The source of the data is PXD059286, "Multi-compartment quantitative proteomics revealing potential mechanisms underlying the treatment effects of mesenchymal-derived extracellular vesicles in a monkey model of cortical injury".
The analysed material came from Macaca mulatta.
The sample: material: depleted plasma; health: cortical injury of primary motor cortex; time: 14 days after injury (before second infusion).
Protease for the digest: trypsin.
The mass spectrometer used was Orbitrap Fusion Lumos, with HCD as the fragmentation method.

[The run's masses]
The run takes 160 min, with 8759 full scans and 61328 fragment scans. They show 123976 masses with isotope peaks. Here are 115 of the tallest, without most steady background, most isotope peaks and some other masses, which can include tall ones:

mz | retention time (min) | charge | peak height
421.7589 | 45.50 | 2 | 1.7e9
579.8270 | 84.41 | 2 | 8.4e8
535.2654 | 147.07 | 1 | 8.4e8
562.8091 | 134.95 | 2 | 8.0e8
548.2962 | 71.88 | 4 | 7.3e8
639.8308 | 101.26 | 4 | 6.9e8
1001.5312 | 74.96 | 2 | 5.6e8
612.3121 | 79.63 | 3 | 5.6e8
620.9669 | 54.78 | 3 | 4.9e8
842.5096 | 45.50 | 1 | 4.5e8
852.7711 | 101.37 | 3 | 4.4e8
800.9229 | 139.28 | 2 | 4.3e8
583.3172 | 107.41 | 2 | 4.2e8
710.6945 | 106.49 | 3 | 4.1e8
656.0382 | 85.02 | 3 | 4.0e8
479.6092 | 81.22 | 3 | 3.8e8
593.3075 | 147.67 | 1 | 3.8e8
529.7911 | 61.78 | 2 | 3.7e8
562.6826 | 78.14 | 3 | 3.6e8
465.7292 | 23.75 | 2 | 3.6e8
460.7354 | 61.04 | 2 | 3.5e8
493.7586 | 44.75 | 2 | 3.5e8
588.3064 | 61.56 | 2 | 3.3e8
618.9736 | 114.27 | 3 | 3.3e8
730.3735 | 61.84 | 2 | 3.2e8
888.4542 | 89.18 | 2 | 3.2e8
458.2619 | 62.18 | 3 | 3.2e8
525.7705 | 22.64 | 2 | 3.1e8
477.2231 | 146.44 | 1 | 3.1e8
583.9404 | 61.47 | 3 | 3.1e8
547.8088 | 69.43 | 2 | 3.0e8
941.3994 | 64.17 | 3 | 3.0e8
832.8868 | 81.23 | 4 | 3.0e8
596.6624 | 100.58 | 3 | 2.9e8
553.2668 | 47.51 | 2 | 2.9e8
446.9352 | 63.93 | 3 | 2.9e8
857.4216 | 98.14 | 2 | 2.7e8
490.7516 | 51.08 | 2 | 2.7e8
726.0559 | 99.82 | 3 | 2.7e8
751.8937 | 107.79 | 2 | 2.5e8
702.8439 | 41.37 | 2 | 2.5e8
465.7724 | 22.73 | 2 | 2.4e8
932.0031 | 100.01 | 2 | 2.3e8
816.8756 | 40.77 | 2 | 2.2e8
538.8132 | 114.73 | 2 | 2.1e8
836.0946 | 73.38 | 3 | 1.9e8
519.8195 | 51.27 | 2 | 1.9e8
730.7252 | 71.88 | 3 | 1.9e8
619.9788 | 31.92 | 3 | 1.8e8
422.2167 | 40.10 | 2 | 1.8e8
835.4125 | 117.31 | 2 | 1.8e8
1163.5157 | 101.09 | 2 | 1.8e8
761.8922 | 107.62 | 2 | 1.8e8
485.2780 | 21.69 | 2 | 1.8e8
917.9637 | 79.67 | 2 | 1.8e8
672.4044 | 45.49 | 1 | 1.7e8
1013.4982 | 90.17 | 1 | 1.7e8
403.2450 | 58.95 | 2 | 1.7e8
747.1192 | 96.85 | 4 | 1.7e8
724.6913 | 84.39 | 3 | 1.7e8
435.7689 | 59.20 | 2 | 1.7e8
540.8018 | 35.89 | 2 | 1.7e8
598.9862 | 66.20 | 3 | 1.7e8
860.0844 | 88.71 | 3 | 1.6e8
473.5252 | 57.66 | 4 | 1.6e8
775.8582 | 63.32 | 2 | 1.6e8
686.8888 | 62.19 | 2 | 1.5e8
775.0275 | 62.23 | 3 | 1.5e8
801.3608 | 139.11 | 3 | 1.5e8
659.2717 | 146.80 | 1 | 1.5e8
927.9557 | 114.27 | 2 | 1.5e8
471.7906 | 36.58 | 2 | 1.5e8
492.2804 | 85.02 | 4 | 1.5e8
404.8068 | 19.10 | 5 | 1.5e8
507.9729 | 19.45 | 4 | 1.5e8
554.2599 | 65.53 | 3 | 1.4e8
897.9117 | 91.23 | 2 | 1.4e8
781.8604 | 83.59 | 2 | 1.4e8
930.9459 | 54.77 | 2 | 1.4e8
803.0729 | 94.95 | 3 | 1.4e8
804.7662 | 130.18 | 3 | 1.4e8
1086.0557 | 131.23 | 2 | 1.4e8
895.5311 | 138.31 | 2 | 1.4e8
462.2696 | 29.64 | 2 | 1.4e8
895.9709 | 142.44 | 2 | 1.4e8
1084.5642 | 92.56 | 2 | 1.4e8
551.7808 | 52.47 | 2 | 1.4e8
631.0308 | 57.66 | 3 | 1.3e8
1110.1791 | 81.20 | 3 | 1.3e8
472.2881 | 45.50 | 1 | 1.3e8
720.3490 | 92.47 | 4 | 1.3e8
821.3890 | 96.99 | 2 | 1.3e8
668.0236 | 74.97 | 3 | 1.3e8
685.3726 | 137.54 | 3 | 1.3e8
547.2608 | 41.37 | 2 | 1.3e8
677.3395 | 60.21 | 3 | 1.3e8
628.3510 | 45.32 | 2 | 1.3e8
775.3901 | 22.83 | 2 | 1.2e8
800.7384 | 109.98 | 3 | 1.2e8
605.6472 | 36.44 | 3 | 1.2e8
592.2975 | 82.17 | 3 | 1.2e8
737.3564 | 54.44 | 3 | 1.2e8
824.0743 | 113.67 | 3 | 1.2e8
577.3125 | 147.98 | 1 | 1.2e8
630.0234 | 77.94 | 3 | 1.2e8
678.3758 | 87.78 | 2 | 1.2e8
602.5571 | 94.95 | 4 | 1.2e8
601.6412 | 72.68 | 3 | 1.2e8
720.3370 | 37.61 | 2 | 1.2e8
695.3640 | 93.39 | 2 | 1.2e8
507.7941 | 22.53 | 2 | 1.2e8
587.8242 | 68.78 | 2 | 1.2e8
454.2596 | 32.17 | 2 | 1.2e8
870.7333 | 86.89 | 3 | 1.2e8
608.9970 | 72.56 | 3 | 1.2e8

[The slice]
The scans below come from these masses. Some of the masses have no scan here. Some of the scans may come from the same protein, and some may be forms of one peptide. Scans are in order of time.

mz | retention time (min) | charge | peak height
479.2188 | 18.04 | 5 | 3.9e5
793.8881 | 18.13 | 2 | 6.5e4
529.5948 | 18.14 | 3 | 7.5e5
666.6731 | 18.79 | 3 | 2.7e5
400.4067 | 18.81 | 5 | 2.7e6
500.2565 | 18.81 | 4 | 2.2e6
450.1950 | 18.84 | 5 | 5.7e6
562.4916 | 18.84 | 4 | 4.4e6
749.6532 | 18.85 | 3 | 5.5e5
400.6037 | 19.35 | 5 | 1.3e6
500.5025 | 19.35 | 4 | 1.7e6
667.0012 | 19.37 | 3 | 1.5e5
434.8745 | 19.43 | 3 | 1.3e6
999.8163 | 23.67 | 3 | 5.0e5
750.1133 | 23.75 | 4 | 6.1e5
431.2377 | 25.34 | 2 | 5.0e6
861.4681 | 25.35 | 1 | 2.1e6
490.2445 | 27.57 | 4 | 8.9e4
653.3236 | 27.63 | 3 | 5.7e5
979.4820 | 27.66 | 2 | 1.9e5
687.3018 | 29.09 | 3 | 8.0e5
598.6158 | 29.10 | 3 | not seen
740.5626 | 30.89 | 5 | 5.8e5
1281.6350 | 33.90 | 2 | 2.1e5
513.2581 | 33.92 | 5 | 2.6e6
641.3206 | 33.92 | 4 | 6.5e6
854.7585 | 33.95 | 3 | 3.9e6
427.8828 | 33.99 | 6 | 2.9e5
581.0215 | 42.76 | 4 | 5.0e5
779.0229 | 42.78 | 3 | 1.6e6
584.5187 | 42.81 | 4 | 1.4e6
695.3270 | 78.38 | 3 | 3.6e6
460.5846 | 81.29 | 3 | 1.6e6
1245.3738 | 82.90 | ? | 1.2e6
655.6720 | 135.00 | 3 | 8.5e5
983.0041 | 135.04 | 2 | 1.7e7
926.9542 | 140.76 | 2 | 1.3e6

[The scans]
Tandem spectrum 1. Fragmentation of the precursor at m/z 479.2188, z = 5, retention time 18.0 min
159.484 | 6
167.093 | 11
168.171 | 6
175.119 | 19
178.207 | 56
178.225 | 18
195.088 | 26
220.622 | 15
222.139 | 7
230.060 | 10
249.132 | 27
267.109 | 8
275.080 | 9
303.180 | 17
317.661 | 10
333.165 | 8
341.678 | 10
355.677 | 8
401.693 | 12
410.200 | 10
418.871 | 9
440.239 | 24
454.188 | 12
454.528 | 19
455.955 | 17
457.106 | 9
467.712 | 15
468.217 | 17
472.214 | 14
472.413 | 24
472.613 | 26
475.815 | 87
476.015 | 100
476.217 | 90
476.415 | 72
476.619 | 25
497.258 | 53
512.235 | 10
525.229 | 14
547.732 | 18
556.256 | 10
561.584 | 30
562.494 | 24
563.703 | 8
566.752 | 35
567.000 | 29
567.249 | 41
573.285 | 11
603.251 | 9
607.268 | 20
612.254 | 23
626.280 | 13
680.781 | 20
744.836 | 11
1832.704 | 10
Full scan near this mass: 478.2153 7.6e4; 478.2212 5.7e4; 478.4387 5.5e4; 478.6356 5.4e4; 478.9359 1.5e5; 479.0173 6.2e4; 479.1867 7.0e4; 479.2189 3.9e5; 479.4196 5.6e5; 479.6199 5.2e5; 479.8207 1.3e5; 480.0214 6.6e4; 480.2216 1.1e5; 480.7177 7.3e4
Fragment ions: 175.12 (y1 +R), 303.18 (y2 +Q), 440.24 (y3 +H), 220.62 (y3^2+), 497.26 (y4 +G), 249.13 (y4^2+), 317.66 (y5^2+ +H), 410.20 (y7^2+ +QG), 467.71 (y8^2+ +D), 547.73 (y9^2+ +C[+57.0215]), 612.25 (y10^2+ +E), 680.78 (y11^2+ +H), 454.19 (y11^3+), 744.84 (y12^2+ +K), 561.58 (y14^3+ +GH), 607.27 (y15^3+ +H), 626.28 (y16^3+ +G), 573.29 (b5), 355.68 (b6^2+ +H), 525.23 (b13^3+), 401.69 (y7-NH3^2+), 603.25 (y10-H2O^2+), 556.26 (b5-NH3), 475.82 (p-NH3^5+), 468.22 (y8^2+ M+1), 476.02 (p-NH3^5+ M+1), 476.22 (p-NH3^5+ M+2), 476.42 (p-NH3^5+ M+3)
Call: KC[+57.0215]NLGHGHKHEC[+57.0215]DQGHGHQR (firm)

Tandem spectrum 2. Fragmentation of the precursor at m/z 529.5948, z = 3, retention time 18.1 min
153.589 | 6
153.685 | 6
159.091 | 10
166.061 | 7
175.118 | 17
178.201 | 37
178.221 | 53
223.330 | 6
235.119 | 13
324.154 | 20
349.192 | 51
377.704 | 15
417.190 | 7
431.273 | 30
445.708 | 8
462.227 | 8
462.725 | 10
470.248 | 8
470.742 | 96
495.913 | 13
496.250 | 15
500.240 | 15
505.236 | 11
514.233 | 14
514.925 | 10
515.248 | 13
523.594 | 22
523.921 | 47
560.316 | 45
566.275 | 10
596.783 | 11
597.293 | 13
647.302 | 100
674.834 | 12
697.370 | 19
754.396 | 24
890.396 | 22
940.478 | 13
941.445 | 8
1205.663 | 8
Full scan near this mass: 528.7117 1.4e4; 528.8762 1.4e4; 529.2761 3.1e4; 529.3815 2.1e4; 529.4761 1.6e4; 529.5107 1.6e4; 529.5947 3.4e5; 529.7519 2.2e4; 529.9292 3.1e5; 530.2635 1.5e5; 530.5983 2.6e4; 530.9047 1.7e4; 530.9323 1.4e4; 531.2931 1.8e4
Fragment ions: 175.12 (y1 +R), 431.27 (y3 +KQ), 560.32 (y4 +E), 697.37 (y5 +H), 349.19 (y5^2+), 754.40 (y6 +G), 377.70 (y6^2+), 940.48 (y7 +W), 470.74 (y7^2+), 596.78 (y9^2+ +HD), 674.83 (y10^2+ +R), 495.91 (y11^3+ +H), 647.30 (b5), 324.15 (b5^2+), 417.19 (b6^2+ +W), 890.40 (b7 +G), 445.71 (b7^2+), 514.23 (b8^2+ +H), 462.23 (y7-NH3^2+), 515.25 (b4-NH3), 505.24 (b8-H2O^2+), 523.59 (p-H2O^3+), 523.92 (p-NH3^3+), 159.09 (imm. W), 496.25 (y11^3+ M+1)
Call: THRHDWGHEKQR (firm)

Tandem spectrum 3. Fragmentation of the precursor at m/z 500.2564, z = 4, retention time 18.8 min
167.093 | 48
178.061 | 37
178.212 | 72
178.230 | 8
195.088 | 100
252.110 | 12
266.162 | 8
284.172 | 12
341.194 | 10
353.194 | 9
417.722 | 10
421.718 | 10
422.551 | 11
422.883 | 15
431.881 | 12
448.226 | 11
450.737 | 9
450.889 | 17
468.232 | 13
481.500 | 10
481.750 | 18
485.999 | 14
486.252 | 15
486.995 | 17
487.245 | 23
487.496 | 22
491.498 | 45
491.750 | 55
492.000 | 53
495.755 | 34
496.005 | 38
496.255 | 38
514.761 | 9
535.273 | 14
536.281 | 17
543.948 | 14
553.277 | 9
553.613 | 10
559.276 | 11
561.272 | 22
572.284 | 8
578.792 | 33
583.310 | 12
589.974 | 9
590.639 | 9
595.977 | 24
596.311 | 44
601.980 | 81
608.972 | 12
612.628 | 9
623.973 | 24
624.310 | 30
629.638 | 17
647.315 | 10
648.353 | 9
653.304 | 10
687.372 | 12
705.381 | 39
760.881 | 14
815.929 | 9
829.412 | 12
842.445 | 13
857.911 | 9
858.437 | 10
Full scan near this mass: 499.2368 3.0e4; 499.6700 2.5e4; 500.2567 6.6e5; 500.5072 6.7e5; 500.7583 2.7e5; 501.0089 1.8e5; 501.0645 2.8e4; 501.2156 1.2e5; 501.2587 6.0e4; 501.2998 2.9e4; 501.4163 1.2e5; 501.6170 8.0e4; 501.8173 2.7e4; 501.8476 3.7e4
Fragment ions: 284.17 (y2 +HK), 341.19 (y3 +G), 535.27 (y5 +GH), 648.35 (y6 +L), 705.38 (y7 +G), 353.19 (y7^2+), 842.45 (y8 +H), 421.72 (y8^2+), 601.98 (y17^3+), 486.00 (y18^4+ +H), 195.09 (b2 +GH), 252.11 (b3 +G), 450.74 (b9^2+), 514.76 (b10^2+ +Q), 578.79 (b11^2+ +Q), 647.32 (b12^2+ +H), 431.88 (b12^3+), 450.89 (b13^3+ +G), 760.88 (b15^2+ +LG), 829.41 (b16^2+ +H), 553.28 (b16^3+), 572.28 (b17^3+ +G), 266.16 (y2-H2O), 167.09 (a2), 495.76 (p-H2O^4+), 496.01 (p-NH3^4+), 486.25 (y18^4+ M+1), 496.26 (p-NH3^4+ M+1), 553.61 (b16^3+ M+1)
Call: GHGLGRGHQQQHGLGHGHK (firm)

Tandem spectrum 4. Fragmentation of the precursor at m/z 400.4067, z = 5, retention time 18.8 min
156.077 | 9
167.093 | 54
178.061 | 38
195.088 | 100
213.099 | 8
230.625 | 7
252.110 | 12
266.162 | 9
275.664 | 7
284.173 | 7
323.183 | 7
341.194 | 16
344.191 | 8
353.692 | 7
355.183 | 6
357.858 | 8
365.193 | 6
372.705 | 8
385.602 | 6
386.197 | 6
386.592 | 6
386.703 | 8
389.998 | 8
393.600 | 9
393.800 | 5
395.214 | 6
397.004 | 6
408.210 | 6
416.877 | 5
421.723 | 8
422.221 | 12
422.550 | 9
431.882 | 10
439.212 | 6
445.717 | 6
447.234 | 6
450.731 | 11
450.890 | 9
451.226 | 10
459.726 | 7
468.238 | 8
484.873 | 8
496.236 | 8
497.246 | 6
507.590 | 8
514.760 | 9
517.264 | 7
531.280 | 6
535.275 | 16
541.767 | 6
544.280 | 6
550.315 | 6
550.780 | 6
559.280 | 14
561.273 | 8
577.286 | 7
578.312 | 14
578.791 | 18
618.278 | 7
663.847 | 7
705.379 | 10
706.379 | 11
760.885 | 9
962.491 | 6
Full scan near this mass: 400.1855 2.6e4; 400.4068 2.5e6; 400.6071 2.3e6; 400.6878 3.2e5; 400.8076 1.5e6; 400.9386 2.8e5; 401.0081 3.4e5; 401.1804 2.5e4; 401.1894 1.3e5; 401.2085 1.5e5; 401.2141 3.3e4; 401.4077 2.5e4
Same neutral mass as scan 3, in a different charge state and at about the same time. Shared peaks include that scan's b12^3+, b13^3+, b15^2+, y2, y3, y5, y7 and y8^2+.
Fragment ions: 284.17 (y2 +HK), 341.19 (y3 +G), 535.28 (y5 +GH), 705.38 (y7 +GL), 421.72 (y8^2+ +H), 195.09 (b2 +GH), 252.11 (b3 +G), 365.19 (b4 +L), 578.31 (b6 +GR), 386.70 (b8^2+ +GH), 450.73 (b9^2+ +Q), 514.76 (b10^2+ +Q), 578.79 (b11^2+ +Q), 386.20 (b11^3+), 431.88 (b12^3+ +H), 450.89 (b13^3+ +G), 760.89 (b15^2+ +LG), 507.59 (b15^3+), 266.16 (y2-H2O), 323.18 (y3-H2O), 962.49 (y18-NH3^2+), 167.09 (a2), 397.00 (p-NH3^5+), 408.21 (int(GRGH)), 451.23 (b13^3+ M+1)
Call: GHGLGRGHQQQHGLGHGHK (firm)

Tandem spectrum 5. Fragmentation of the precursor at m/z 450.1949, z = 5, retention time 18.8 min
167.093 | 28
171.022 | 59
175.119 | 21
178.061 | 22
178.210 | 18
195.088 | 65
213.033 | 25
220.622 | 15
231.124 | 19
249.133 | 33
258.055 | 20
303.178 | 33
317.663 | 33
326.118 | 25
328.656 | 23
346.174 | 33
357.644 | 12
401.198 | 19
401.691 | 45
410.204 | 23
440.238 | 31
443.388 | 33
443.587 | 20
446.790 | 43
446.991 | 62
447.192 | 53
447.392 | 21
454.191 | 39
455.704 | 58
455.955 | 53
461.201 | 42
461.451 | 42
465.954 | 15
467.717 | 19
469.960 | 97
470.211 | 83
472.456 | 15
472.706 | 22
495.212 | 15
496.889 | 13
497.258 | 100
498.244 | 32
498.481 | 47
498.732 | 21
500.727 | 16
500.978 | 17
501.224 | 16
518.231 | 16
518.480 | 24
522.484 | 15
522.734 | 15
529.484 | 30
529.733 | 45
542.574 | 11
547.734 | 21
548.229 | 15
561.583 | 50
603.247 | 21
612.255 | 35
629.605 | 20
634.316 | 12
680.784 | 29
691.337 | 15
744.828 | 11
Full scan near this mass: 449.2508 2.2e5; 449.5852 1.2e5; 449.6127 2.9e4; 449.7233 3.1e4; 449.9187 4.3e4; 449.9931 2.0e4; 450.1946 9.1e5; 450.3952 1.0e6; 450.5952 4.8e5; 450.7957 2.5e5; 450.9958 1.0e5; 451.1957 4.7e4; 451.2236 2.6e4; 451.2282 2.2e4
Against scan 1, this peptide measures about 145.12 Da lighter. Recurring here: that scan's y7^2+, y8^2+, y9^2+, y10^2+, y11^2+, y11^3+, y12^2+ and y14^3+.
Fragment ions: 175.12 (y1 +R), 303.18 (y2 +Q), 440.24 (y3 +H), 220.62 (y3^2+), 497.26 (y4 +G), 249.13 (y4^2+), 634.32 (y5 +H), 317.66 (y5^2+), 691.34 (y6 +G), 346.17 (y6^2+), 410.20 (y7^2+ +Q), 467.72 (y8^2+ +D), 547.73 (y9^2+ +C[+57.0215]), 612.26 (y10^2+ +E), 680.78 (y11^2+ +H), 454.19 (y11^3+), 744.83 (y12^2+ +K), 496.89 (y12^3+), 542.57 (y13^3+ +H), 561.58 (y14^3+ +G), 258.06 (b2 +C[+57.0215]N[-17.0265]), 603.25 (b16^3+), 401.69 (y7-NH3^2+), 446.79 (p-NH3^5+), 446.99 (p-NH3^5+ M+1), 447.19 (p-NH3^5+ M+2), 447.39 (p-NH3^5+ M+3)
Call: C[+57.0215]N[-17.0265]LGHGHKHEC[+57.0215]DQGHGHQR (fair)

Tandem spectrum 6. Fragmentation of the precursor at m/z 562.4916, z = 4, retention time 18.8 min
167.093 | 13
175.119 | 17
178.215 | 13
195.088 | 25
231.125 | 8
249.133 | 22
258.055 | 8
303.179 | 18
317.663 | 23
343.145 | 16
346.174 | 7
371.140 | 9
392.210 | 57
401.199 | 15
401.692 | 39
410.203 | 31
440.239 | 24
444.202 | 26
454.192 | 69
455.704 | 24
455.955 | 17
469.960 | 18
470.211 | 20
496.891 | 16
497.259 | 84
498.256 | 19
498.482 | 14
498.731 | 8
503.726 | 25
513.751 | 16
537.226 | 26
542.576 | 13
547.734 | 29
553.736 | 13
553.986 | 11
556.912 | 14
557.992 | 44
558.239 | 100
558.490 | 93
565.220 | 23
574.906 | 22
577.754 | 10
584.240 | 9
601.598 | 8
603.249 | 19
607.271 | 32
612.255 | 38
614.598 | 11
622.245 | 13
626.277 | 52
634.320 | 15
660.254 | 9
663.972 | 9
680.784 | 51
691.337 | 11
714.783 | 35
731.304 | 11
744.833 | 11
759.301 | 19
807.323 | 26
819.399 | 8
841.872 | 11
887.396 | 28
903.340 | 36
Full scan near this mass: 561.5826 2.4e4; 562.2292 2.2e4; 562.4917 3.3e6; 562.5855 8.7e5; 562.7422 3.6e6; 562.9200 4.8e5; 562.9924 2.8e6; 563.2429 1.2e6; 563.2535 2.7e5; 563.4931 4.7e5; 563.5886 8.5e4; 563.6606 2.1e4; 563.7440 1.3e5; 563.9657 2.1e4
Relative to scan 1, the neutral mass is about 145.12 Da lighter. The peaks in common include scan 1's y7^2+, y9^2+, y10^2+, y11^2+, y11^3+, y12^2+, y15^3+ and y16^3+.
Fragment ions: 175.12 (y1 +R), 303.18 (y2 +Q), 440.24 (y3 +H), 497.26 (y4 +G), 249.13 (y4^2+), 634.32 (y5 +H), 317.66 (y5^2+), 691.34 (y6 +G), 346.17 (y6^2+), 819.40 (y7 +Q), 410.20 (y7^2+), 547.73 (y9^2+ +C[+57.0215]D), 612.26 (y10^2+ +E), 680.78 (y11^2+ +H), 454.19 (y11^3+), 744.83 (y12^2+ +K), 496.89 (y12^3+), 542.58 (y13^3+ +H), 841.87 (y14^2+ +G), 607.27 (y15^3+ +H), 626.28 (y16^3+ +G), 469.96 (y16^4+), 663.97 (y17^3+ +L), 258.06 (b2 +C[+57.0215]N[-17.0265]), 371.14 (b3 +L), 565.22 (b5 +GH), 622.25 (b6 +G), 759.30 (b7 +H), 887.40 (b8 +K), 444.20 (b8^2+), 714.78 (b12^2+), 807.32 (b14^2+ +QG), 584.24 (b15^3+ +H), 603.25 (b16^3+ +G), 401.69 (y7-NH3^2+), 503.73 (b9-H2O^2+), 343.15 (a3), 537.23 (a5), 731.30 (a7), 557.99 (p-H2O^4+), 558.24 (p-NH3^4+), 167.09 (int(GH-CO)), 195.09 (int(GH)), 470.21 (y16^4+ M+1), 558.49 (p-NH3^4+ M+1)
Call: C[+57.0215]N[-17.0265]LGHGHKHEC[+57.0215]DQGHGHQR (good)

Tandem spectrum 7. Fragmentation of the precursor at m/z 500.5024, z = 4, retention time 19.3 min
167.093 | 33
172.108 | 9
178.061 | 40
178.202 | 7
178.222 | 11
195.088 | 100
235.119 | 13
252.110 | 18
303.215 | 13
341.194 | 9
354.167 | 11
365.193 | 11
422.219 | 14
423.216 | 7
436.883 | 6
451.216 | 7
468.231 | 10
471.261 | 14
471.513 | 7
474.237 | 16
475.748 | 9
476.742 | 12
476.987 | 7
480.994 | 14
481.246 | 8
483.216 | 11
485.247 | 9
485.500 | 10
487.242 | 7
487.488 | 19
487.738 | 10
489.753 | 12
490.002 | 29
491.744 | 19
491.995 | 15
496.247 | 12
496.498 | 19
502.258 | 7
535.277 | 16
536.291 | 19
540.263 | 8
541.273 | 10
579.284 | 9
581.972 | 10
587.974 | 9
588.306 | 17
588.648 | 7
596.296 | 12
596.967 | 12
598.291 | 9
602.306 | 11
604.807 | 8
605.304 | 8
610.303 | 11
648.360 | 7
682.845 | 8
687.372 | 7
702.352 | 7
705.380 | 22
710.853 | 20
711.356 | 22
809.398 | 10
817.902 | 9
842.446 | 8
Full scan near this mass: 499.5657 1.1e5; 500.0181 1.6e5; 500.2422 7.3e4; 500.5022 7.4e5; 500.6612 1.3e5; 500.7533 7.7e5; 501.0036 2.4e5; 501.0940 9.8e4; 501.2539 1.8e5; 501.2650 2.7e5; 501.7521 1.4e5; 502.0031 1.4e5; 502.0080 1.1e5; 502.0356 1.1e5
Compared with scan 4, this peptide measures about 0.98 Da heavier. Shared peaks include that scan's b2, b3, b4, y3, y5 and y7. Shifted by that mass, divided by the ion's charge: scan 4's b9^2+ to 451.22, b11^2+ to 579.28.
Fragment ions: 341.19 (y3 +GHK), 535.28 (y5 +GH), 648.36 (y6 +L), 705.38 (y7 +G), 842.45 (y8 +H), 710.85 (y13^2+), 474.24 (y13^3+), 817.90 (y15^2+ +GR[+0.9840]), 602.31 (y17^3+ +GL), 195.09 (b2 +GH), 252.11 (b3 +G), 365.19 (b4 +L), 422.22 (b5 +G), 451.22 (b9^2+), 579.28 (b11^2+ +QQ), 541.27 (y10-NH3^2+), 605.30 (y11-NH3^2+), 809.40 (y15-NH3^2+), 167.09 (a2), 496.25 (p-NH3^4+), 496.50 (p-NH3^4+ M+1), 711.36 (y13^2+ M+1)
Call: GHGLGR[+0.9840]GHQQQHGLGHGHK (fair); GHGLGRGHQ[+0.9840]QQHGLGHGHK (speculative); GHGLGRGHQQ[+0.9840]QHGLGHGHK (speculative); GHGLGRGHQQQ[+0.9840]HGLGHGHK (speculative)
The peaks do not settle the modification site.

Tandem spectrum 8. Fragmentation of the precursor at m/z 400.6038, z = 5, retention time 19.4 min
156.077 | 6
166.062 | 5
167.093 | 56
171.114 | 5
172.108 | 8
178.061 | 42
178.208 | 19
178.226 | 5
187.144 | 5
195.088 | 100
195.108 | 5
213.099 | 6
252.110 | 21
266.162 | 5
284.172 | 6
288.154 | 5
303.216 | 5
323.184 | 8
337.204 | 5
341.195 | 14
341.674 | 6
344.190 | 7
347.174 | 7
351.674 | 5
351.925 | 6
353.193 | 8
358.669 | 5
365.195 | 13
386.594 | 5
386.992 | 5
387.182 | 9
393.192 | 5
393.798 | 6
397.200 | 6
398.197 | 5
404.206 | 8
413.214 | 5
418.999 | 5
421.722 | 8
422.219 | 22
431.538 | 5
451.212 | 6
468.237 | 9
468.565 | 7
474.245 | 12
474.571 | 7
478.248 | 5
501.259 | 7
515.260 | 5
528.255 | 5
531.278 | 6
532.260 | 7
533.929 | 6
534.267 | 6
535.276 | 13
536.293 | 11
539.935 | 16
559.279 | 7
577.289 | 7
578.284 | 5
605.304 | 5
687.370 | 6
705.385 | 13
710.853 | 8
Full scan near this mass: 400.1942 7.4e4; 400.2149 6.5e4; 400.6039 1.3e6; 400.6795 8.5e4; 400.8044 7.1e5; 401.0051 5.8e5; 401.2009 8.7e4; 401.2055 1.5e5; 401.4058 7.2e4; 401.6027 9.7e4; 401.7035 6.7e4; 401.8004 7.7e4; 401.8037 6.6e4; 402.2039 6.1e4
Against scan 4, this peptide measures about 0.99 Da heavier. Recurring here: that scan's b2, b3, b4, y2, y3, y5, y7 and y8^2+. Moved by the same mass, divided by the ion's charge: that scan's b10^2+ to 515.26, b13^3+ to 451.21.
Fragment ions: 284.17 (y2 +HK), 341.20 (y3 +G), 478.25 (y4 +H), 535.28 (y5 +G), 705.39 (y7 +GL), 353.19 (y7^2+), 421.72 (y8^2+ +H), 710.85 (y13^2+), 474.25 (y13^3+), 195.09 (b2 +GH), 252.11 (b3 +G), 365.20 (b4 +L), 422.22 (b5 +G), 515.26 (b10^2+), 451.21 (b13^3+ +QHG), 266.16 (y2-H2O), 323.18 (y3-H2O), 413.21 (y8-NH3^2+), 605.30 (y11-NH3^2+), 404.21 (b5-H2O), 167.09 (a2), 397.20 (p-NH3^5+), 171.11 (int(GL))
Call: GHGLGR[+0.9840]GHQQQHGLGHGHK (good); GHGLGRGHQ[+0.9840]QQHGLGHGHK (speculative); GHGLGRGHQQ[+0.9840]QHGLGHGHK (speculative)
The peaks do not settle the modification site.

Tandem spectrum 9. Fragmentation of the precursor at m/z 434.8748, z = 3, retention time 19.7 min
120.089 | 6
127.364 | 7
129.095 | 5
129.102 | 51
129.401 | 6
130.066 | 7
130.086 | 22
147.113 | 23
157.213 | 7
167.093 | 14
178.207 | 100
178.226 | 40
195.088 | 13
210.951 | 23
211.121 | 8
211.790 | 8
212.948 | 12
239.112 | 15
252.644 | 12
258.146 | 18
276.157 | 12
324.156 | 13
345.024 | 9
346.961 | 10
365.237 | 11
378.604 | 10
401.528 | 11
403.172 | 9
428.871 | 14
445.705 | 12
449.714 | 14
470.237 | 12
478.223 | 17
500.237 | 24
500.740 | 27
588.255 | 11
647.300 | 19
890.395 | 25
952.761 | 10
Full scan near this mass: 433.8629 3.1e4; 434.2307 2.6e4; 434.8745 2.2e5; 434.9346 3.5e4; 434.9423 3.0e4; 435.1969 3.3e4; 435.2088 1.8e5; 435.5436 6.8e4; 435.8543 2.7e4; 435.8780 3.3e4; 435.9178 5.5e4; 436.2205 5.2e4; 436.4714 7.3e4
Relative to scan 2, the neutral mass is about 284.16 Da lighter. Shared peaks include that scan's b5, b5^2+, b7 and b7^2+. Shifted by that mass: that scan's y3 to 147.11 (y1 here), y4 to 276.16 (y2 here), y6 to 470.24 (y4 here).
Fragment ions: 147.11 (y1 +K), 276.16 (y2 +E), 470.24 (y4 +GH), 239.11 (b2 +TH), 647.30 (b5 +RHD), 324.16 (b5^2+), 890.40 (b7 +WG), 445.71 (b7^2+), 129.10 (y1-H2O), 130.09 (y1-NH3), 258.15 (y2-H2O), 130.07 (y2-NH3^2+), 211.12 (a2), 428.87 (p-H2O^3+)
Call: THRHDWGHEK (firm)

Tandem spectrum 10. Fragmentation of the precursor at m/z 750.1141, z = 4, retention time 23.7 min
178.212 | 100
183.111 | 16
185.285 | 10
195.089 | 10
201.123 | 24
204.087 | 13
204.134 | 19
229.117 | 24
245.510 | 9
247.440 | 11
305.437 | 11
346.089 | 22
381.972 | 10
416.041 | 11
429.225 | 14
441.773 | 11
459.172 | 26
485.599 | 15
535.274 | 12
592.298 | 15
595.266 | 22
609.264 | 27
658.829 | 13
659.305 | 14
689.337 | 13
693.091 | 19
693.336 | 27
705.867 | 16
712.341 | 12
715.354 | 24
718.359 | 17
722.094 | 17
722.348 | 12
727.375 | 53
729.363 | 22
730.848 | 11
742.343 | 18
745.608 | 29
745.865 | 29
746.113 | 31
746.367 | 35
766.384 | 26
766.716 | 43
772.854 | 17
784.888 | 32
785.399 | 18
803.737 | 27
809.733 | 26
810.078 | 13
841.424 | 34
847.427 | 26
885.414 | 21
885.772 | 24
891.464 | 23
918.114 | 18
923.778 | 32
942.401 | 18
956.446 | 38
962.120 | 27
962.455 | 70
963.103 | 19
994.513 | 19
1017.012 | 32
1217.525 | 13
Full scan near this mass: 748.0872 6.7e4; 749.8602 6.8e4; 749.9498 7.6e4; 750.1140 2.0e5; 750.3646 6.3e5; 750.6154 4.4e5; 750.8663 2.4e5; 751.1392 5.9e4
Fragment ions: 204.13 (y2 +GK), 535.27 (y5 +HGH), 592.30 (y6 +G), 729.36 (y7 +H), 429.23 (y8^2+ +K), 994.51 (y9 +H), 727.38 (y13^2+), 784.89 (y14^2+ +D), 841.42 (y15^2+ +L), 766.38 (y21^3+), 923.78 (y25^3+), 962.12 (y26^3+ +D), 229.12 (b2 +LD), 459.17 (b4 +DD), 1217.53 (b11), 609.26 (b11^2+), 772.85 (b14^2+ +VLD), 201.12 (a2), 745.61 (p-H2O^4+), 745.87 (p-NH3^4+), 346.09 (int(DDD)), 746.11 (p-NH3^4+ M+1), 746.37 (p-NH3^4+ M+2), 766.72 (y21^3+ M+1), 962.46 (y26^3+ M+1)
Call: LDDDLEHQGGHVLDHGHKHKHGHGHGK (firm)

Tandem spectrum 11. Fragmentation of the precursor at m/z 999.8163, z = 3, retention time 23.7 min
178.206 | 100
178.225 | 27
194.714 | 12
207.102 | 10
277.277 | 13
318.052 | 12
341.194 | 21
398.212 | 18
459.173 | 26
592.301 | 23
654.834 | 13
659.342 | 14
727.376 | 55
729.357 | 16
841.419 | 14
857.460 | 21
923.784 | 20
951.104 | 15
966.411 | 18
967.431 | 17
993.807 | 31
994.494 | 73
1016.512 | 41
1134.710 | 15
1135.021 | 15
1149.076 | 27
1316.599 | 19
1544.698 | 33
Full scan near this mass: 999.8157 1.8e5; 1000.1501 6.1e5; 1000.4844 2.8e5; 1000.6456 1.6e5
The same neutral mass as scan 10, at another charge and at about the same time. The peaks in common include scan 10's b4, y6, y7, y9, y13^2+, y15^2+ and y25^3+.
Fragment ions: 341.19 (y3 +HGK), 398.21 (y4 +G), 592.30 (y6 +GH), 729.36 (y7 +H), 857.46 (y8 +K), 994.49 (y9 +H), 727.38 (y13^2+), 841.42 (y15^2+ +LD), 1016.51 (y19^2+), 1149.08 (y21^2+ +HQ), 923.78 (y25^3+), 459.17 (b4), 966.41 (b8), 1316.60 (b12), 1544.70 (b14 +LD), 993.81 (p-H2O^3+)
Call: LDDDLEHQGGHVLDHGHKHKHGHGHGK (good)

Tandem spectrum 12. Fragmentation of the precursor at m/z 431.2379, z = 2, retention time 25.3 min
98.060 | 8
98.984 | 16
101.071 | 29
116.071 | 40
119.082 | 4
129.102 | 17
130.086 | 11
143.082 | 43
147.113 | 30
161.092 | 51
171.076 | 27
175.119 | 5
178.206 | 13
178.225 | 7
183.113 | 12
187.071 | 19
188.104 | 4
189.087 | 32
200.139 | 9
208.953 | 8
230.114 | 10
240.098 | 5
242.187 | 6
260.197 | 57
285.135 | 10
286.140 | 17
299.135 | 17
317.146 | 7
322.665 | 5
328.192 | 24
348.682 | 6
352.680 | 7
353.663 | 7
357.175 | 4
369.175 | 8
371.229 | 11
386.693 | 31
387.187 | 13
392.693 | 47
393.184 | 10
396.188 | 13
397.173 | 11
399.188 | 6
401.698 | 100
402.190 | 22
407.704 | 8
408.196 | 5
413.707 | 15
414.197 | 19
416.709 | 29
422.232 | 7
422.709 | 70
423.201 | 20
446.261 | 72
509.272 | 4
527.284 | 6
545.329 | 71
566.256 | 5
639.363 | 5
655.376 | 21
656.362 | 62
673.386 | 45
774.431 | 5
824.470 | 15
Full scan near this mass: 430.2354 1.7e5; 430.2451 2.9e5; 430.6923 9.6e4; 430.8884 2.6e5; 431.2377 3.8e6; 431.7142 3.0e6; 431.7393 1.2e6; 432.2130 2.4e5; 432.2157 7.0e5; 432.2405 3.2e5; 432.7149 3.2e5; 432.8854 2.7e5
Fragment ions: 147.11 (y1 +K), 260.20 (y2 +I), 446.26 (y4 +GE), 545.33 (y5 +V), 673.39 (y6 +Q), 774.43 (y7 +T), 189.09 (b2 +ST), 317.15 (b3 +Q), 129.10 (y1-H2O), 130.09 (y1-NH3), 242.19 (y2-H2O), 371.23 (y3-H2O), 655.38 (y6-H2O), 656.36 (y6-NH3), 328.19 (y6-H2O^2+), 171.08 (b2-H2O), 299.14 (b3-H2O), 399.19 (b4-NH3), 161.09 (a2), 422.23 (p-H2O^2+), 187.07 (int(GE)), 230.11 (int(TQ)), 286.14 (int(VGE)), 414.20 (int(QVGE)), 101.07 (imm. Q)
Call: STQVGEIK (firm)

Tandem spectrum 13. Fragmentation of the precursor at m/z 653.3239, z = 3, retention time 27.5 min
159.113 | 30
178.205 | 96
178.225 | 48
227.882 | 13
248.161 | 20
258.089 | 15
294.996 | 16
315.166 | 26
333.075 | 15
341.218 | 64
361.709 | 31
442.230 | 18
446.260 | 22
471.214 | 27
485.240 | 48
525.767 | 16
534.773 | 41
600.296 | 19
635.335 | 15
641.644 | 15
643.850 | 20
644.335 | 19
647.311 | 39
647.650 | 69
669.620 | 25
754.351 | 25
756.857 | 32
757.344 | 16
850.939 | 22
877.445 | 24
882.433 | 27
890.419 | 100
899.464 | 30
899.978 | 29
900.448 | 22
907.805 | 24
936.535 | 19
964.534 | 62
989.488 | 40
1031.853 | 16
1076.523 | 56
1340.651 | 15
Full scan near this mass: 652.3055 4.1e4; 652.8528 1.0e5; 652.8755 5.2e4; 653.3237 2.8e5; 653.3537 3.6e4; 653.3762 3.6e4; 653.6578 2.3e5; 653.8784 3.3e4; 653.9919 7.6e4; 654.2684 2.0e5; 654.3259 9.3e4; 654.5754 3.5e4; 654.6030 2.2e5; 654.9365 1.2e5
Fragment ions: 248.16 (y2 +TK), 446.26 (y4 +PT), 890.42 (y8), 989.49 (y9 +V), 1076.52 (y10 +S), 850.94 (y15^2+), 899.46 (y16^2+ +P), 258.09 (b2 +C[+57.0215]P), 471.21 (b4 +GR), 754.35 (b6 +PW), 882.43 (b7 +K), 485.24 (b8^2+ +S), 534.77 (b9^2+ +V), 756.86 (b13^2+), 525.77 (b9-H2O^2+), 647.31 (p-H2O^3+), 647.65 (p-NH3^3+)
Call: C[+57.0215]PGRPWKSVSENNPTTK (firm)

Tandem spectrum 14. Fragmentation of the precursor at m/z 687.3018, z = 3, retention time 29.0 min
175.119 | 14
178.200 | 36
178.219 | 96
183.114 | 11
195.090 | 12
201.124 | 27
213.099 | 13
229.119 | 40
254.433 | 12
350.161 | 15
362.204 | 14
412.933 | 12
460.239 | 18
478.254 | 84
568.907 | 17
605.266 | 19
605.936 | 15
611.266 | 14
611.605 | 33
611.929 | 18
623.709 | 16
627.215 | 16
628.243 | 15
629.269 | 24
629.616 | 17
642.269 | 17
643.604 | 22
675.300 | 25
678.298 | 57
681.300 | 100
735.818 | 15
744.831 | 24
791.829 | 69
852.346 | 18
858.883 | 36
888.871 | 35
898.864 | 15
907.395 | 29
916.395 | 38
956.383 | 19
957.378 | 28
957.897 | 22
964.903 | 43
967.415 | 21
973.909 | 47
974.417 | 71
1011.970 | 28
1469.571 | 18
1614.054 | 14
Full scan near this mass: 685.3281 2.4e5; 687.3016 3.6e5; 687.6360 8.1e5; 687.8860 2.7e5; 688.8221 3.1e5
Fragment ions: 478.25 (y4), 744.83 (y13^2+), 858.88 (y15^2+ +DL), 916.40 (y16^2+ +D), 611.27 (y16^3+), 973.91 (y17^2+ +D), 229.12 (b2 +LD), 628.24 (b11^2+), 791.83 (b14^2+ +VLD), 888.87 (b16^2+ +HG), 735.82 (y13-H2O^2+), 907.40 (y16-H2O^2+), 964.90 (y17-H2O^2+), 201.12 (a2), 681.30 (p-H2O^3+), 195.09 (int(GH)), 974.42 (y17^2+ M+1)
Call: LDDDLEHQGGHVLDHGHK plus a calcium ion in place of two protons (+37.947 Da), site not determined (tentative)

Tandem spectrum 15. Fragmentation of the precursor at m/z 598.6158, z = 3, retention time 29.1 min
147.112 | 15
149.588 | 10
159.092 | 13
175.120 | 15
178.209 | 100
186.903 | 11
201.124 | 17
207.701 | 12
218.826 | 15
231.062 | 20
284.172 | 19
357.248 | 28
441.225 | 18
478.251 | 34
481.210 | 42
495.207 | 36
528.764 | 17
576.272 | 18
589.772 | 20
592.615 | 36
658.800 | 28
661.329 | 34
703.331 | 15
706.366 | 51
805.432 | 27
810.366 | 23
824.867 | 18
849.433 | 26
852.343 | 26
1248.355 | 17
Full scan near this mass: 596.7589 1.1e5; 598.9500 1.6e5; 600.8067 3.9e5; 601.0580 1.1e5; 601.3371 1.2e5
Fragment ions: 147.11 (y1 +K), 284.17 (y2 +H), 478.25 (y4 +HG), 706.37 (y6 +LD), 805.43 (y7 +V), 528.76 (y10^2+ +GGH), 661.33 (y12^2+ +HQ), 231.06 (b2 +DD), 852.34 (b8), 495.21 (b9^2+ +H), 658.80 (b12^2+ +VLD), 592.62 (p-H2O^3+)
Call: DDLEHQGGHVLDHGHK (firm)

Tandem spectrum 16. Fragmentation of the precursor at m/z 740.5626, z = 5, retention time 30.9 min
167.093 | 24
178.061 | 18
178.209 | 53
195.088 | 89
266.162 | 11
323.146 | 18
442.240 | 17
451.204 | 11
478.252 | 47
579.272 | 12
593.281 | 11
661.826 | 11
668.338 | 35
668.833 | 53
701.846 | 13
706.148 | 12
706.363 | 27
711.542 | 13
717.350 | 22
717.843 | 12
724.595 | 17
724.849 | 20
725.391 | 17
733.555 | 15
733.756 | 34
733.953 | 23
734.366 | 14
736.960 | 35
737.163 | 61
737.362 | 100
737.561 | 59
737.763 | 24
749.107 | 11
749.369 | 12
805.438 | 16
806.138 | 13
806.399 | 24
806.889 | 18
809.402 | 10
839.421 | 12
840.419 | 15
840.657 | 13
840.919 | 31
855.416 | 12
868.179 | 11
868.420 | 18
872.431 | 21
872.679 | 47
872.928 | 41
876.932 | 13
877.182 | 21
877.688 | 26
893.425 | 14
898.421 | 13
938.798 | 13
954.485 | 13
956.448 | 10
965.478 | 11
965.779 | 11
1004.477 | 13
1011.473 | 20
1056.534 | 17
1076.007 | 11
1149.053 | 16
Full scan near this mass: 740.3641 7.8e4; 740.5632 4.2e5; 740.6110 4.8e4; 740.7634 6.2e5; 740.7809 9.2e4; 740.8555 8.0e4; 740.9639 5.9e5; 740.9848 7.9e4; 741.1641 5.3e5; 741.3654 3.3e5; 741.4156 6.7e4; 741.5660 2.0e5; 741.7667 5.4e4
Compared with scan 15, the neutral mass is about 1904.95 Da heavier. The peaks in common include that scan's y4, y6 and y7.
Fragment ions: 478.25 (y4), 593.28 (y5 +D), 706.36 (y6 +L), 805.44 (y7 +V), 1056.53 (y10 +GGH), 1011.47 (y18^2+), 717.35 (y19^3+ +K), 1149.05 (y20^2+ +F), 195.09 (b2 +GH), 323.15 (b3 +Q), 451.20 (b4 +Q), 701.85 (b13^2+), 839.42 (b15^2+ +FK), 266.16 (y2-H2O), 868.42 (b8-H2O), 167.09 (a2), 736.96 (p-H2O^5+), 737.16 (p-NH3^5+), 737.36 (p-NH3^5+ M+1), 737.56 (p-NH3^5+ M+2), 737.76 (p-NH3^5+ M+3)
Call: GHQQQHGLGHGHKFKLDDDLEHQGGHVLDHGHK (good)

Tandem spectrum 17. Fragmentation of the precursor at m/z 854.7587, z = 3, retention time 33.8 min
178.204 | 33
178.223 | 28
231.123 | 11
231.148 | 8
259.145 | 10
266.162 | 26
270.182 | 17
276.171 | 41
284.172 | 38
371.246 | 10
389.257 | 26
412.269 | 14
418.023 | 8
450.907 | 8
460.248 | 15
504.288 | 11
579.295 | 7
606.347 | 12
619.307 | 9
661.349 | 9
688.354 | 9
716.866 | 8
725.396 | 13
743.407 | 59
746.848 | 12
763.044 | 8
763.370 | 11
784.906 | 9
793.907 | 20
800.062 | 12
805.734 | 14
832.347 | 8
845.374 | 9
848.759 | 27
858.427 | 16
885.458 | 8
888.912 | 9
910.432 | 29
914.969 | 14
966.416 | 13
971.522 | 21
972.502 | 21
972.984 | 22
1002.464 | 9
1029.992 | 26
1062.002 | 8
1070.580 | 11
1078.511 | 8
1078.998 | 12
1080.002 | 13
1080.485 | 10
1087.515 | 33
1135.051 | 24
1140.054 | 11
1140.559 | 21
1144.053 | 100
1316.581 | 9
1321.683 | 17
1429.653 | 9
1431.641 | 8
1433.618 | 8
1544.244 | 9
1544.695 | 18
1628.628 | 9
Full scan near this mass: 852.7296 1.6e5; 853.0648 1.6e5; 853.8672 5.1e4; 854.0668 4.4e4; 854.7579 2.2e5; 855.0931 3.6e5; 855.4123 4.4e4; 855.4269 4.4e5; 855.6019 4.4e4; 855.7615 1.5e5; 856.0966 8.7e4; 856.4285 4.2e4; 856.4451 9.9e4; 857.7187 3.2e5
Fragment ions: 284.17 (y2 +HK), 412.27 (y3 +K), 606.35 (y5 +GH), 743.41 (y6 +H), 858.43 (y7 +D), 971.52 (y8 +L), 1070.58 (y9 +V), 1321.68 (y12 +GGH), 661.35 (y12^2+), 793.91 (y14^2+ +HQ), 914.97 (y16^2+ +LE), 972.50 (y17^2+ +D), 1029.99 (y18^2+ +D), 1087.52 (y19^2+ +D), 1144.05 (y20^2+ +L), 805.73 (y21^3+ +K), 276.17 (b2 +FK), 389.26 (b3 +L), 504.29 (b4 +D), 619.31 (b5 +D), 746.85 (b13^2+), 910.43 (b16^2+ +VLD), 1140.05 (b20^2+), 266.16 (y2-H2O), 716.87 (y13-NH3^2+), 784.91 (y14-H2O^2+), 1078.51 (y19-H2O^2+), 1079.00 (y19-NH3^2+), 1135.05 (y20-H2O^2+), 259.15 (b2-NH3), 371.25 (b3-H2O), 848.76 (p-H2O^3+), 1140.56 (b20^2+ M+1)
Call: FKLDDDLEHQGGHVLDHGHKHK (firm)

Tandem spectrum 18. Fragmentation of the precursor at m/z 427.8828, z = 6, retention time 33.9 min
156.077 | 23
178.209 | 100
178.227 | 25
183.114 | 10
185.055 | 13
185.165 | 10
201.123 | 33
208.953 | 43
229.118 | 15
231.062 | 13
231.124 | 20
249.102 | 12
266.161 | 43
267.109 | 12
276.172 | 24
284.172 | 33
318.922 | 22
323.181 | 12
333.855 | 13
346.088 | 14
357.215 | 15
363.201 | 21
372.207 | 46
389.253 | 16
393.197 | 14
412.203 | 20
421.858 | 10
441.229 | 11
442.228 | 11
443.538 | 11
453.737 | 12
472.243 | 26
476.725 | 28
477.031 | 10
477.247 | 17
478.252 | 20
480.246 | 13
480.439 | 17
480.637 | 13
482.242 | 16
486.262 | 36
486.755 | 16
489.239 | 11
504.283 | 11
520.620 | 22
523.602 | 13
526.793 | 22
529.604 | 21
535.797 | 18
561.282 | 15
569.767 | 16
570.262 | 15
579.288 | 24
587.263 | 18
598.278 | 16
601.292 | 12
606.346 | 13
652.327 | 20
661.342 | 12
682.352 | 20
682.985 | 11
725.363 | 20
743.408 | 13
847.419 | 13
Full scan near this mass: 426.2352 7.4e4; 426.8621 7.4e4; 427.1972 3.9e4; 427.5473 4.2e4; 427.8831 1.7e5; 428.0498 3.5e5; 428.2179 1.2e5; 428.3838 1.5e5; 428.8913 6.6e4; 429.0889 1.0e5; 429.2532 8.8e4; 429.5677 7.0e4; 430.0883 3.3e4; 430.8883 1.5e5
The same neutral mass as scan 17, in a different charge state and at about the same time. Shared peaks include that scan's b2, b3, b4, y2, y5, y6 and y12^2+.
Fragment ions: 284.17 (y2 +HK), 606.35 (y5 +GHK), 743.41 (y6 +H), 372.21 (y6^2+), 486.26 (y8^2+ +LD), 535.80 (y9^2+ +V), 661.34 (y12^2+ +GGH), 441.23 (y12^3+), 725.36 (y13^2+ +Q), 529.60 (y14^3+ +H), 276.17 (b2 +FK), 389.25 (b3 +L), 504.28 (b4 +D), 847.42 (b7 +DDL), 266.16 (y2-H2O), 526.79 (y9-H2O^2+), 601.29 (b5-H2O), 323.18 (int(GHK)), 346.09 (int(DDD)), 357.22 (int(KLD)), 472.24 (int(KLDD))
Call: FKLDDDLEHQGGHVLDHGHKHK (firm)

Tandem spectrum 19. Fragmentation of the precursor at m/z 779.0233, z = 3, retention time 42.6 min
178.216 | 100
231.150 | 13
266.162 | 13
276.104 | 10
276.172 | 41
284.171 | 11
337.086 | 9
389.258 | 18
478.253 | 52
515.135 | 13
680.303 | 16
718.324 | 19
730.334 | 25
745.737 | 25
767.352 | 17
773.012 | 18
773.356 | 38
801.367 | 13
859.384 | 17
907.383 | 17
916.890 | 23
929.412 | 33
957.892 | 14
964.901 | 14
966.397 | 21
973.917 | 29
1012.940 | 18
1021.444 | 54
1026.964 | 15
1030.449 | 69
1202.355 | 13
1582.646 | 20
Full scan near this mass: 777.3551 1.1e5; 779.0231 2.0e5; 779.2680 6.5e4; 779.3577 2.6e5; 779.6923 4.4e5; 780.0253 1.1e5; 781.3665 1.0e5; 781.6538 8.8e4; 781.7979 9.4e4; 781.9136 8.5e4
Fragment ions: 284.17 (y2 +HK), 478.25 (y4 +HG), 680.30 (y12^2+), 801.37 (y14^2+ +LE), 973.92 (y17^2+ +DDD), 1030.45 (y18^2+ +L), 276.17 (b2 +FK), 389.26 (b3 +L), 929.41 (b16^2+), 266.16 (y2-H2O), 907.38 (y16-H2O^2+), 964.90 (y17-H2O^2+), 1021.44 (y18-H2O^2+), 773.01 (p-H2O^3+), 773.36 (p-NH3^3+)
Call: FKLDDDLEHQGGHVLDHGHK + a calcium ion in place of two protons (+37.947 Da) (site open) (tentative)

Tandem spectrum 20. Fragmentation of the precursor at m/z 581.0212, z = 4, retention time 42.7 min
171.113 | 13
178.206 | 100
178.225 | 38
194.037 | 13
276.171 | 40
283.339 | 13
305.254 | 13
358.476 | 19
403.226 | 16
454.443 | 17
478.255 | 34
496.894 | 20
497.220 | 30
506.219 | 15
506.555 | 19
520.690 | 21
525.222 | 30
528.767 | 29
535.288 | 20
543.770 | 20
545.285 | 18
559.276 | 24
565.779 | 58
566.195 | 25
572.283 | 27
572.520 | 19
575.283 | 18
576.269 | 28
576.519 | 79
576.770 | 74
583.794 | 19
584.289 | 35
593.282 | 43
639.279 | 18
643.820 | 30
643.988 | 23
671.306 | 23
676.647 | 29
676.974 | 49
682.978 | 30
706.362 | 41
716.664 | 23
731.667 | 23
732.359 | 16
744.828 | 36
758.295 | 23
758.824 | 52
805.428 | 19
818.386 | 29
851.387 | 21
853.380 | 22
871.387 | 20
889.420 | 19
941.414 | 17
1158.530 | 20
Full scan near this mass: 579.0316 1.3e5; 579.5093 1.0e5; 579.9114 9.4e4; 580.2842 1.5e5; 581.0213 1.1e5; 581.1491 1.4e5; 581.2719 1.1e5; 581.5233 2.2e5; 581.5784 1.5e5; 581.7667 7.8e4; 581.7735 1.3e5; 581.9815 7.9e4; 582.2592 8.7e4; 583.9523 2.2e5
Fragment ions: 478.26 (y4), 593.28 (y5 +D), 706.36 (y6 +L), 805.43 (y7 +V), 403.23 (y7^2+), 528.77 (y10^2+ +GGH), 276.17 (b2 +FK), 758.30 (b6), 871.39 (b7 +L), 758.82 (b13^2+), 506.22 (b13^3+), 583.79 (y11-H2O^2+), 584.29 (y11-NH3^2+), 853.38 (b7-H2O), 576.52 (p-H2O^4+), 576.77 (p-NH3^4+), 506.56 (b13^3+ M+1)
Call: FKLDDDLEHQGGHVLDHGHK with an aluminium ion in place of three protons (+23.958 Da) (unlocalised) (tentative)

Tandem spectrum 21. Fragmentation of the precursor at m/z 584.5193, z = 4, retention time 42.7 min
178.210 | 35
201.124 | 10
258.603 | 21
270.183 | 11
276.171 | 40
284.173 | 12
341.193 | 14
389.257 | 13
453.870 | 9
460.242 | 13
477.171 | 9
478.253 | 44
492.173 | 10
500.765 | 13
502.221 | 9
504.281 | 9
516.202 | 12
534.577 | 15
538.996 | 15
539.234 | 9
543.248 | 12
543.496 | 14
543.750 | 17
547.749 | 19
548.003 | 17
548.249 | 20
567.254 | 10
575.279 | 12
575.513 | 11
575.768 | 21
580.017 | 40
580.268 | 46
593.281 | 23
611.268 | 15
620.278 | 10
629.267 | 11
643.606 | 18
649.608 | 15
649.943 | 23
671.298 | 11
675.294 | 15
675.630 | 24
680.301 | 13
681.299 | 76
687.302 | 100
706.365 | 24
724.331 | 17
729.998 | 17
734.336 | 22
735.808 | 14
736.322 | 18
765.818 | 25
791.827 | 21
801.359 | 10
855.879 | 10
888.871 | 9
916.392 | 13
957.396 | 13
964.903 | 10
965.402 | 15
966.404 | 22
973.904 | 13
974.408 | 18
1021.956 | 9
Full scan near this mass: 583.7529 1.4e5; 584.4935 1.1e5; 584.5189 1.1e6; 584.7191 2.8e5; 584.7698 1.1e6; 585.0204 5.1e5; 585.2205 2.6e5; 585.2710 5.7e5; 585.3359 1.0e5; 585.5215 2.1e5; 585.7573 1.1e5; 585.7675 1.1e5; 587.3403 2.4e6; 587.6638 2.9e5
Fragment ions: no ion series assigned
Call: none found

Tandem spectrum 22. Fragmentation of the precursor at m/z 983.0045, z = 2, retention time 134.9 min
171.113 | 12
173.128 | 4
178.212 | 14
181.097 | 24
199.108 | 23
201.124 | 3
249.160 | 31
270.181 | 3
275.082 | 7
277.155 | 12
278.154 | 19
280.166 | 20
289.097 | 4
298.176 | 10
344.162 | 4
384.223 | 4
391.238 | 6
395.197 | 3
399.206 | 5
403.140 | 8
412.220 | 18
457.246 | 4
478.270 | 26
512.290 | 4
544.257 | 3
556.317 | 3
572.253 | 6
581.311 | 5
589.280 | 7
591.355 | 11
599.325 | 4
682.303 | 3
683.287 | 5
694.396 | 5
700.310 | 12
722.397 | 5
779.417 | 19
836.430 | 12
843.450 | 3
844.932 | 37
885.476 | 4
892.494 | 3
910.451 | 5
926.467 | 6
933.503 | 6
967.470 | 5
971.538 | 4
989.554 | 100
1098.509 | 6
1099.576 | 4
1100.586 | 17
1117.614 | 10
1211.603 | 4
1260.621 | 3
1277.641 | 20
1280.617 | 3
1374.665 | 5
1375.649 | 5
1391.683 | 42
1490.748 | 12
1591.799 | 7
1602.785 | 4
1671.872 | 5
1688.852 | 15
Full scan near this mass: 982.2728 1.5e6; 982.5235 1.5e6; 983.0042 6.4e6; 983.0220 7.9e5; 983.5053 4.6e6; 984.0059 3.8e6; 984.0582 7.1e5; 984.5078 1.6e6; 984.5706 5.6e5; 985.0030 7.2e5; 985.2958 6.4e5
Fragment ions: 278.15 (y2 +MK), 391.24 (y3 +L), 478.27 (y4 +S), 591.36 (y5 +I), 722.40 (y6 +M), 779.42 (y7 +G), 892.49 (y8 +L), 989.55 (y9 +P), 1117.61 (y10 +Q), 1277.64 (y11 +C[+57.0215]), 1391.68 (y12 +N), 1490.75 (y13 +V), 1591.80 (y14 +T), 1688.85 (y15 +P), 844.93 (y15^2+), 926.47 (y16^2+ +Y), 277.16 (b2 +IY), 1374.67 (b12), 971.54 (y9-H2O), 1100.59 (y10-NH3), 1260.62 (y11-NH3), 457.25 (b4-H2O), 556.32 (b5-H2O), 249.16 (a2), 171.11 (int(LG)), 173.13 (int(TV-CO)), 181.10 (int(PT-H2O)), 199.11 (int(PT)), 201.12 (int(TV)), 275.08 (int(NC[+57.0215])), 280.17 (int(PTV-H2O)), 289.10 (int(C[+57.0215]Q)), 298.18 (int(PTV)), 399.21 (int(PLGM)), 403.14 (int(NC[+57.0215]Q)), 412.22 (int(PTVN)), 512.29 (int(PLGMI)), 572.25 (int(PTVNC[+57.0215])), 599.33 (int(PLGMIS)), 700.31 (int(PTVNC[+57.0215]Q))
Call: IYPTVNC[+57.0215]QPLGMISLMK (firm)

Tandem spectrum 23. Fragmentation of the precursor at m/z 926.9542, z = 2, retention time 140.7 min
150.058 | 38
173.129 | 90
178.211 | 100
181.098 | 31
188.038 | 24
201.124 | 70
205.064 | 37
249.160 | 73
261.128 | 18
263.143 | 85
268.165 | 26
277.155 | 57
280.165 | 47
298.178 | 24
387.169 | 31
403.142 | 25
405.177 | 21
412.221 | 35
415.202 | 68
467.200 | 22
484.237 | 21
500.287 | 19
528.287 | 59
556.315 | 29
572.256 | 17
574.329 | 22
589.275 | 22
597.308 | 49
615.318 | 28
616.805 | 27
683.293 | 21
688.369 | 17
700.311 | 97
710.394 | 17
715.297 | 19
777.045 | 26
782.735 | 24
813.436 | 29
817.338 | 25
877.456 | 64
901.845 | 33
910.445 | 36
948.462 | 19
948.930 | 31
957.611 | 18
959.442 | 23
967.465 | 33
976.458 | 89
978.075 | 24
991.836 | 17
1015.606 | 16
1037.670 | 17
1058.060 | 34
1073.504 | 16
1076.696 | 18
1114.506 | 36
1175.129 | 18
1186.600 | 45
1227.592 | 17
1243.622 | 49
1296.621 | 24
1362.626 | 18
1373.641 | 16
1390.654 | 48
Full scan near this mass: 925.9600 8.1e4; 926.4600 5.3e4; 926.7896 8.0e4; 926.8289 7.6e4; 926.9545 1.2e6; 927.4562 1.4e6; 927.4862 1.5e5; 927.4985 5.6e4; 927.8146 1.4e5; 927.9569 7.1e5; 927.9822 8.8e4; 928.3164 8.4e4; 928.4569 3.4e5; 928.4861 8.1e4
Fragment ions: 150.06 (y1 +M), 263.14 (y2 +L), 877.46 (y8), 277.16 (b2 +IY), 574.33 (b5 +PTV), 688.37 (b6 +N), 976.46 (b8 +C[+57.0215]Q), 1073.50 (b9 +P), 1186.60 (b10 +L), 1243.62 (b11 +G), 1390.65 (b12 +M[+15.9949]), 556.32 (b5-H2O), 959.44 (b8-NH3), 1373.64 (b12-NH3), 249.16 (a2), 948.46 (a8), 268.17 (int(PLG)), 280.17 (int(PTV-H2O)), 298.18 (int(PTV)), 403.14 (int(NC[+57.0215]Q)), 412.22 (int(PTVN)), 415.20 (int(PLGM[+15.9949])), 528.29 (int(PLGM[+15.9949]I)), 615.32 (int(PLGM[+15.9949]IS)), 700.31 (int(PTVNC[+57.0215]Q))
Call: IYPTVNC[+57.0215]QPLGM[+15.9949]ISLM (firm)

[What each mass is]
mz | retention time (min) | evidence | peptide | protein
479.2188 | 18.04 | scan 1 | KC[+57.0215]NLGHGHKHEC[+57.0215]DQGHGHQR | KNG1
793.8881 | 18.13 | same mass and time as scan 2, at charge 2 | THRHDWGHEKQR | KNG1
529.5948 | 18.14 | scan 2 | THRHDWGHEKQR | KNG1
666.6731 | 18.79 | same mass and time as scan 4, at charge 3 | GHGLGRGHQQQHGLGHGHK | KNG1
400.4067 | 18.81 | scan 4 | GHGLGRGHQQQHGLGHGHK | KNG1
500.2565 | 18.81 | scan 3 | GHGLGRGHQQQHGLGHGHK | KNG1
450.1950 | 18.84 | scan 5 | C[+57.0215]N[-17.0265]LGHGHKHEC[+57.0215]DQGHGHQR (uncertain) | KNG1, if the peptide is right
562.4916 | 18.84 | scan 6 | C[+57.0215]N[-17.0265]LGHGHKHEC[+57.0215]DQGHGHQR | KNG1
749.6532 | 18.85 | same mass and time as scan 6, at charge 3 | C[+57.0215]N[-17.0265]LGHGHKHEC[+57.0215]DQGHGHQR | KNG1
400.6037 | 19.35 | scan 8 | GHGLGR[+0.9840]GHQQQHGLGHGHK (site uncertain) | KNG1
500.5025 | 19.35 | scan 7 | GHGLGR[+0.9840]GHQQQHGLGHGHK (site uncertain) | KNG1
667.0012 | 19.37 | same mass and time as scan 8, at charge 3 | GHGLGR[+0.9840]GHQQQHGLGHGHK (site uncertain) | KNG1
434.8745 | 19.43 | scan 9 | THRHDWGHEK | KNG1
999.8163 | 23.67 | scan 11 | LDDDLEHQGGHVLDHGHKHKHGHGHGK | KNG1
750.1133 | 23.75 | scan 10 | LDDDLEHQGGHVLDHGHKHKHGHGHGK | KNG1
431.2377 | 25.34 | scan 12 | STQVGEIK | KNG1
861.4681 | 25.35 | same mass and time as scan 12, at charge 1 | STQVGEIK | KNG1
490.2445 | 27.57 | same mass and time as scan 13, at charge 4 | C[+57.0215]PGRPWKSVSENNPTTK | KNG1
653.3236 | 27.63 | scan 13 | C[+57.0215]PGRPWKSVSENNPTTK | KNG1
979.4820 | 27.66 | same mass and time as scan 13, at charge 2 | C[+57.0215]PGRPWKSVSENNPTTK | KNG1
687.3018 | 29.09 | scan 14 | LDDDLEHQGGHVLDHGHK and a calcium ion in place of two protons (+37.947 Da), position not fixed by the fragments (only a guess) | KNG1, if the peptide is right
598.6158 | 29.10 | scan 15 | DDLEHQGGHVLDHGHK | KNG1
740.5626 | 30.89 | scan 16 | GHQQQHGLGHGHKFKLDDDLEHQGGHVLDHGHK | KNG1
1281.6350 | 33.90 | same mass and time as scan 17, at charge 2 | FKLDDDLEHQGGHVLDHGHKHK | KNG1
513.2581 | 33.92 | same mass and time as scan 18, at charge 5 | FKLDDDLEHQGGHVLDHGHKHK | KNG1
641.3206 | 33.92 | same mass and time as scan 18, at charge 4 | FKLDDDLEHQGGHVLDHGHKHK | KNG1
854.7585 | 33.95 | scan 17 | FKLDDDLEHQGGHVLDHGHKHK | KNG1
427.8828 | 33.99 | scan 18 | FKLDDDLEHQGGHVLDHGHKHK | KNG1
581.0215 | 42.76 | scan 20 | FKLDDDLEHQGGHVLDHGHK plus an aluminium ion in place of three protons (+23.958 Da), site not determined (only a guess) | KNG1, if the peptide is right
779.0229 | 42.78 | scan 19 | FKLDDDLEHQGGHVLDHGHK, carrying a calcium ion in place of two protons (+37.947 Da) at an undetermined site (only a guess) | KNG1, if the peptide is right
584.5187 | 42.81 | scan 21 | no label | -
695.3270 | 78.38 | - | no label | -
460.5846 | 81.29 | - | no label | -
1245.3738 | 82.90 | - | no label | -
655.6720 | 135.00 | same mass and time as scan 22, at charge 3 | IYPTVNC[+57.0215]QPLGMISLMK | KNG1
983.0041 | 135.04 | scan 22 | IYPTVNC[+57.0215]QPLGMISLMK | KNG1
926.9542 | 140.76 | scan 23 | IYPTVNC[+57.0215]QPLGM[+15.9949]ISLM | KNG1

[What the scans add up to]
- Scans 1, 2, 3, 4, 6, 7, 8, 9, 10, 11, 12, 13, 15, 16, 17, 18, 22 and 23: 13 peptides of Cystatin kininogen-type domain-containing protein (KNG1, G7MK69). These scans cover residues 364-380, 390-397, 426-505 and 614-630 of its 644 residues. Scans 5, 14, 19 and 20 may belong here too.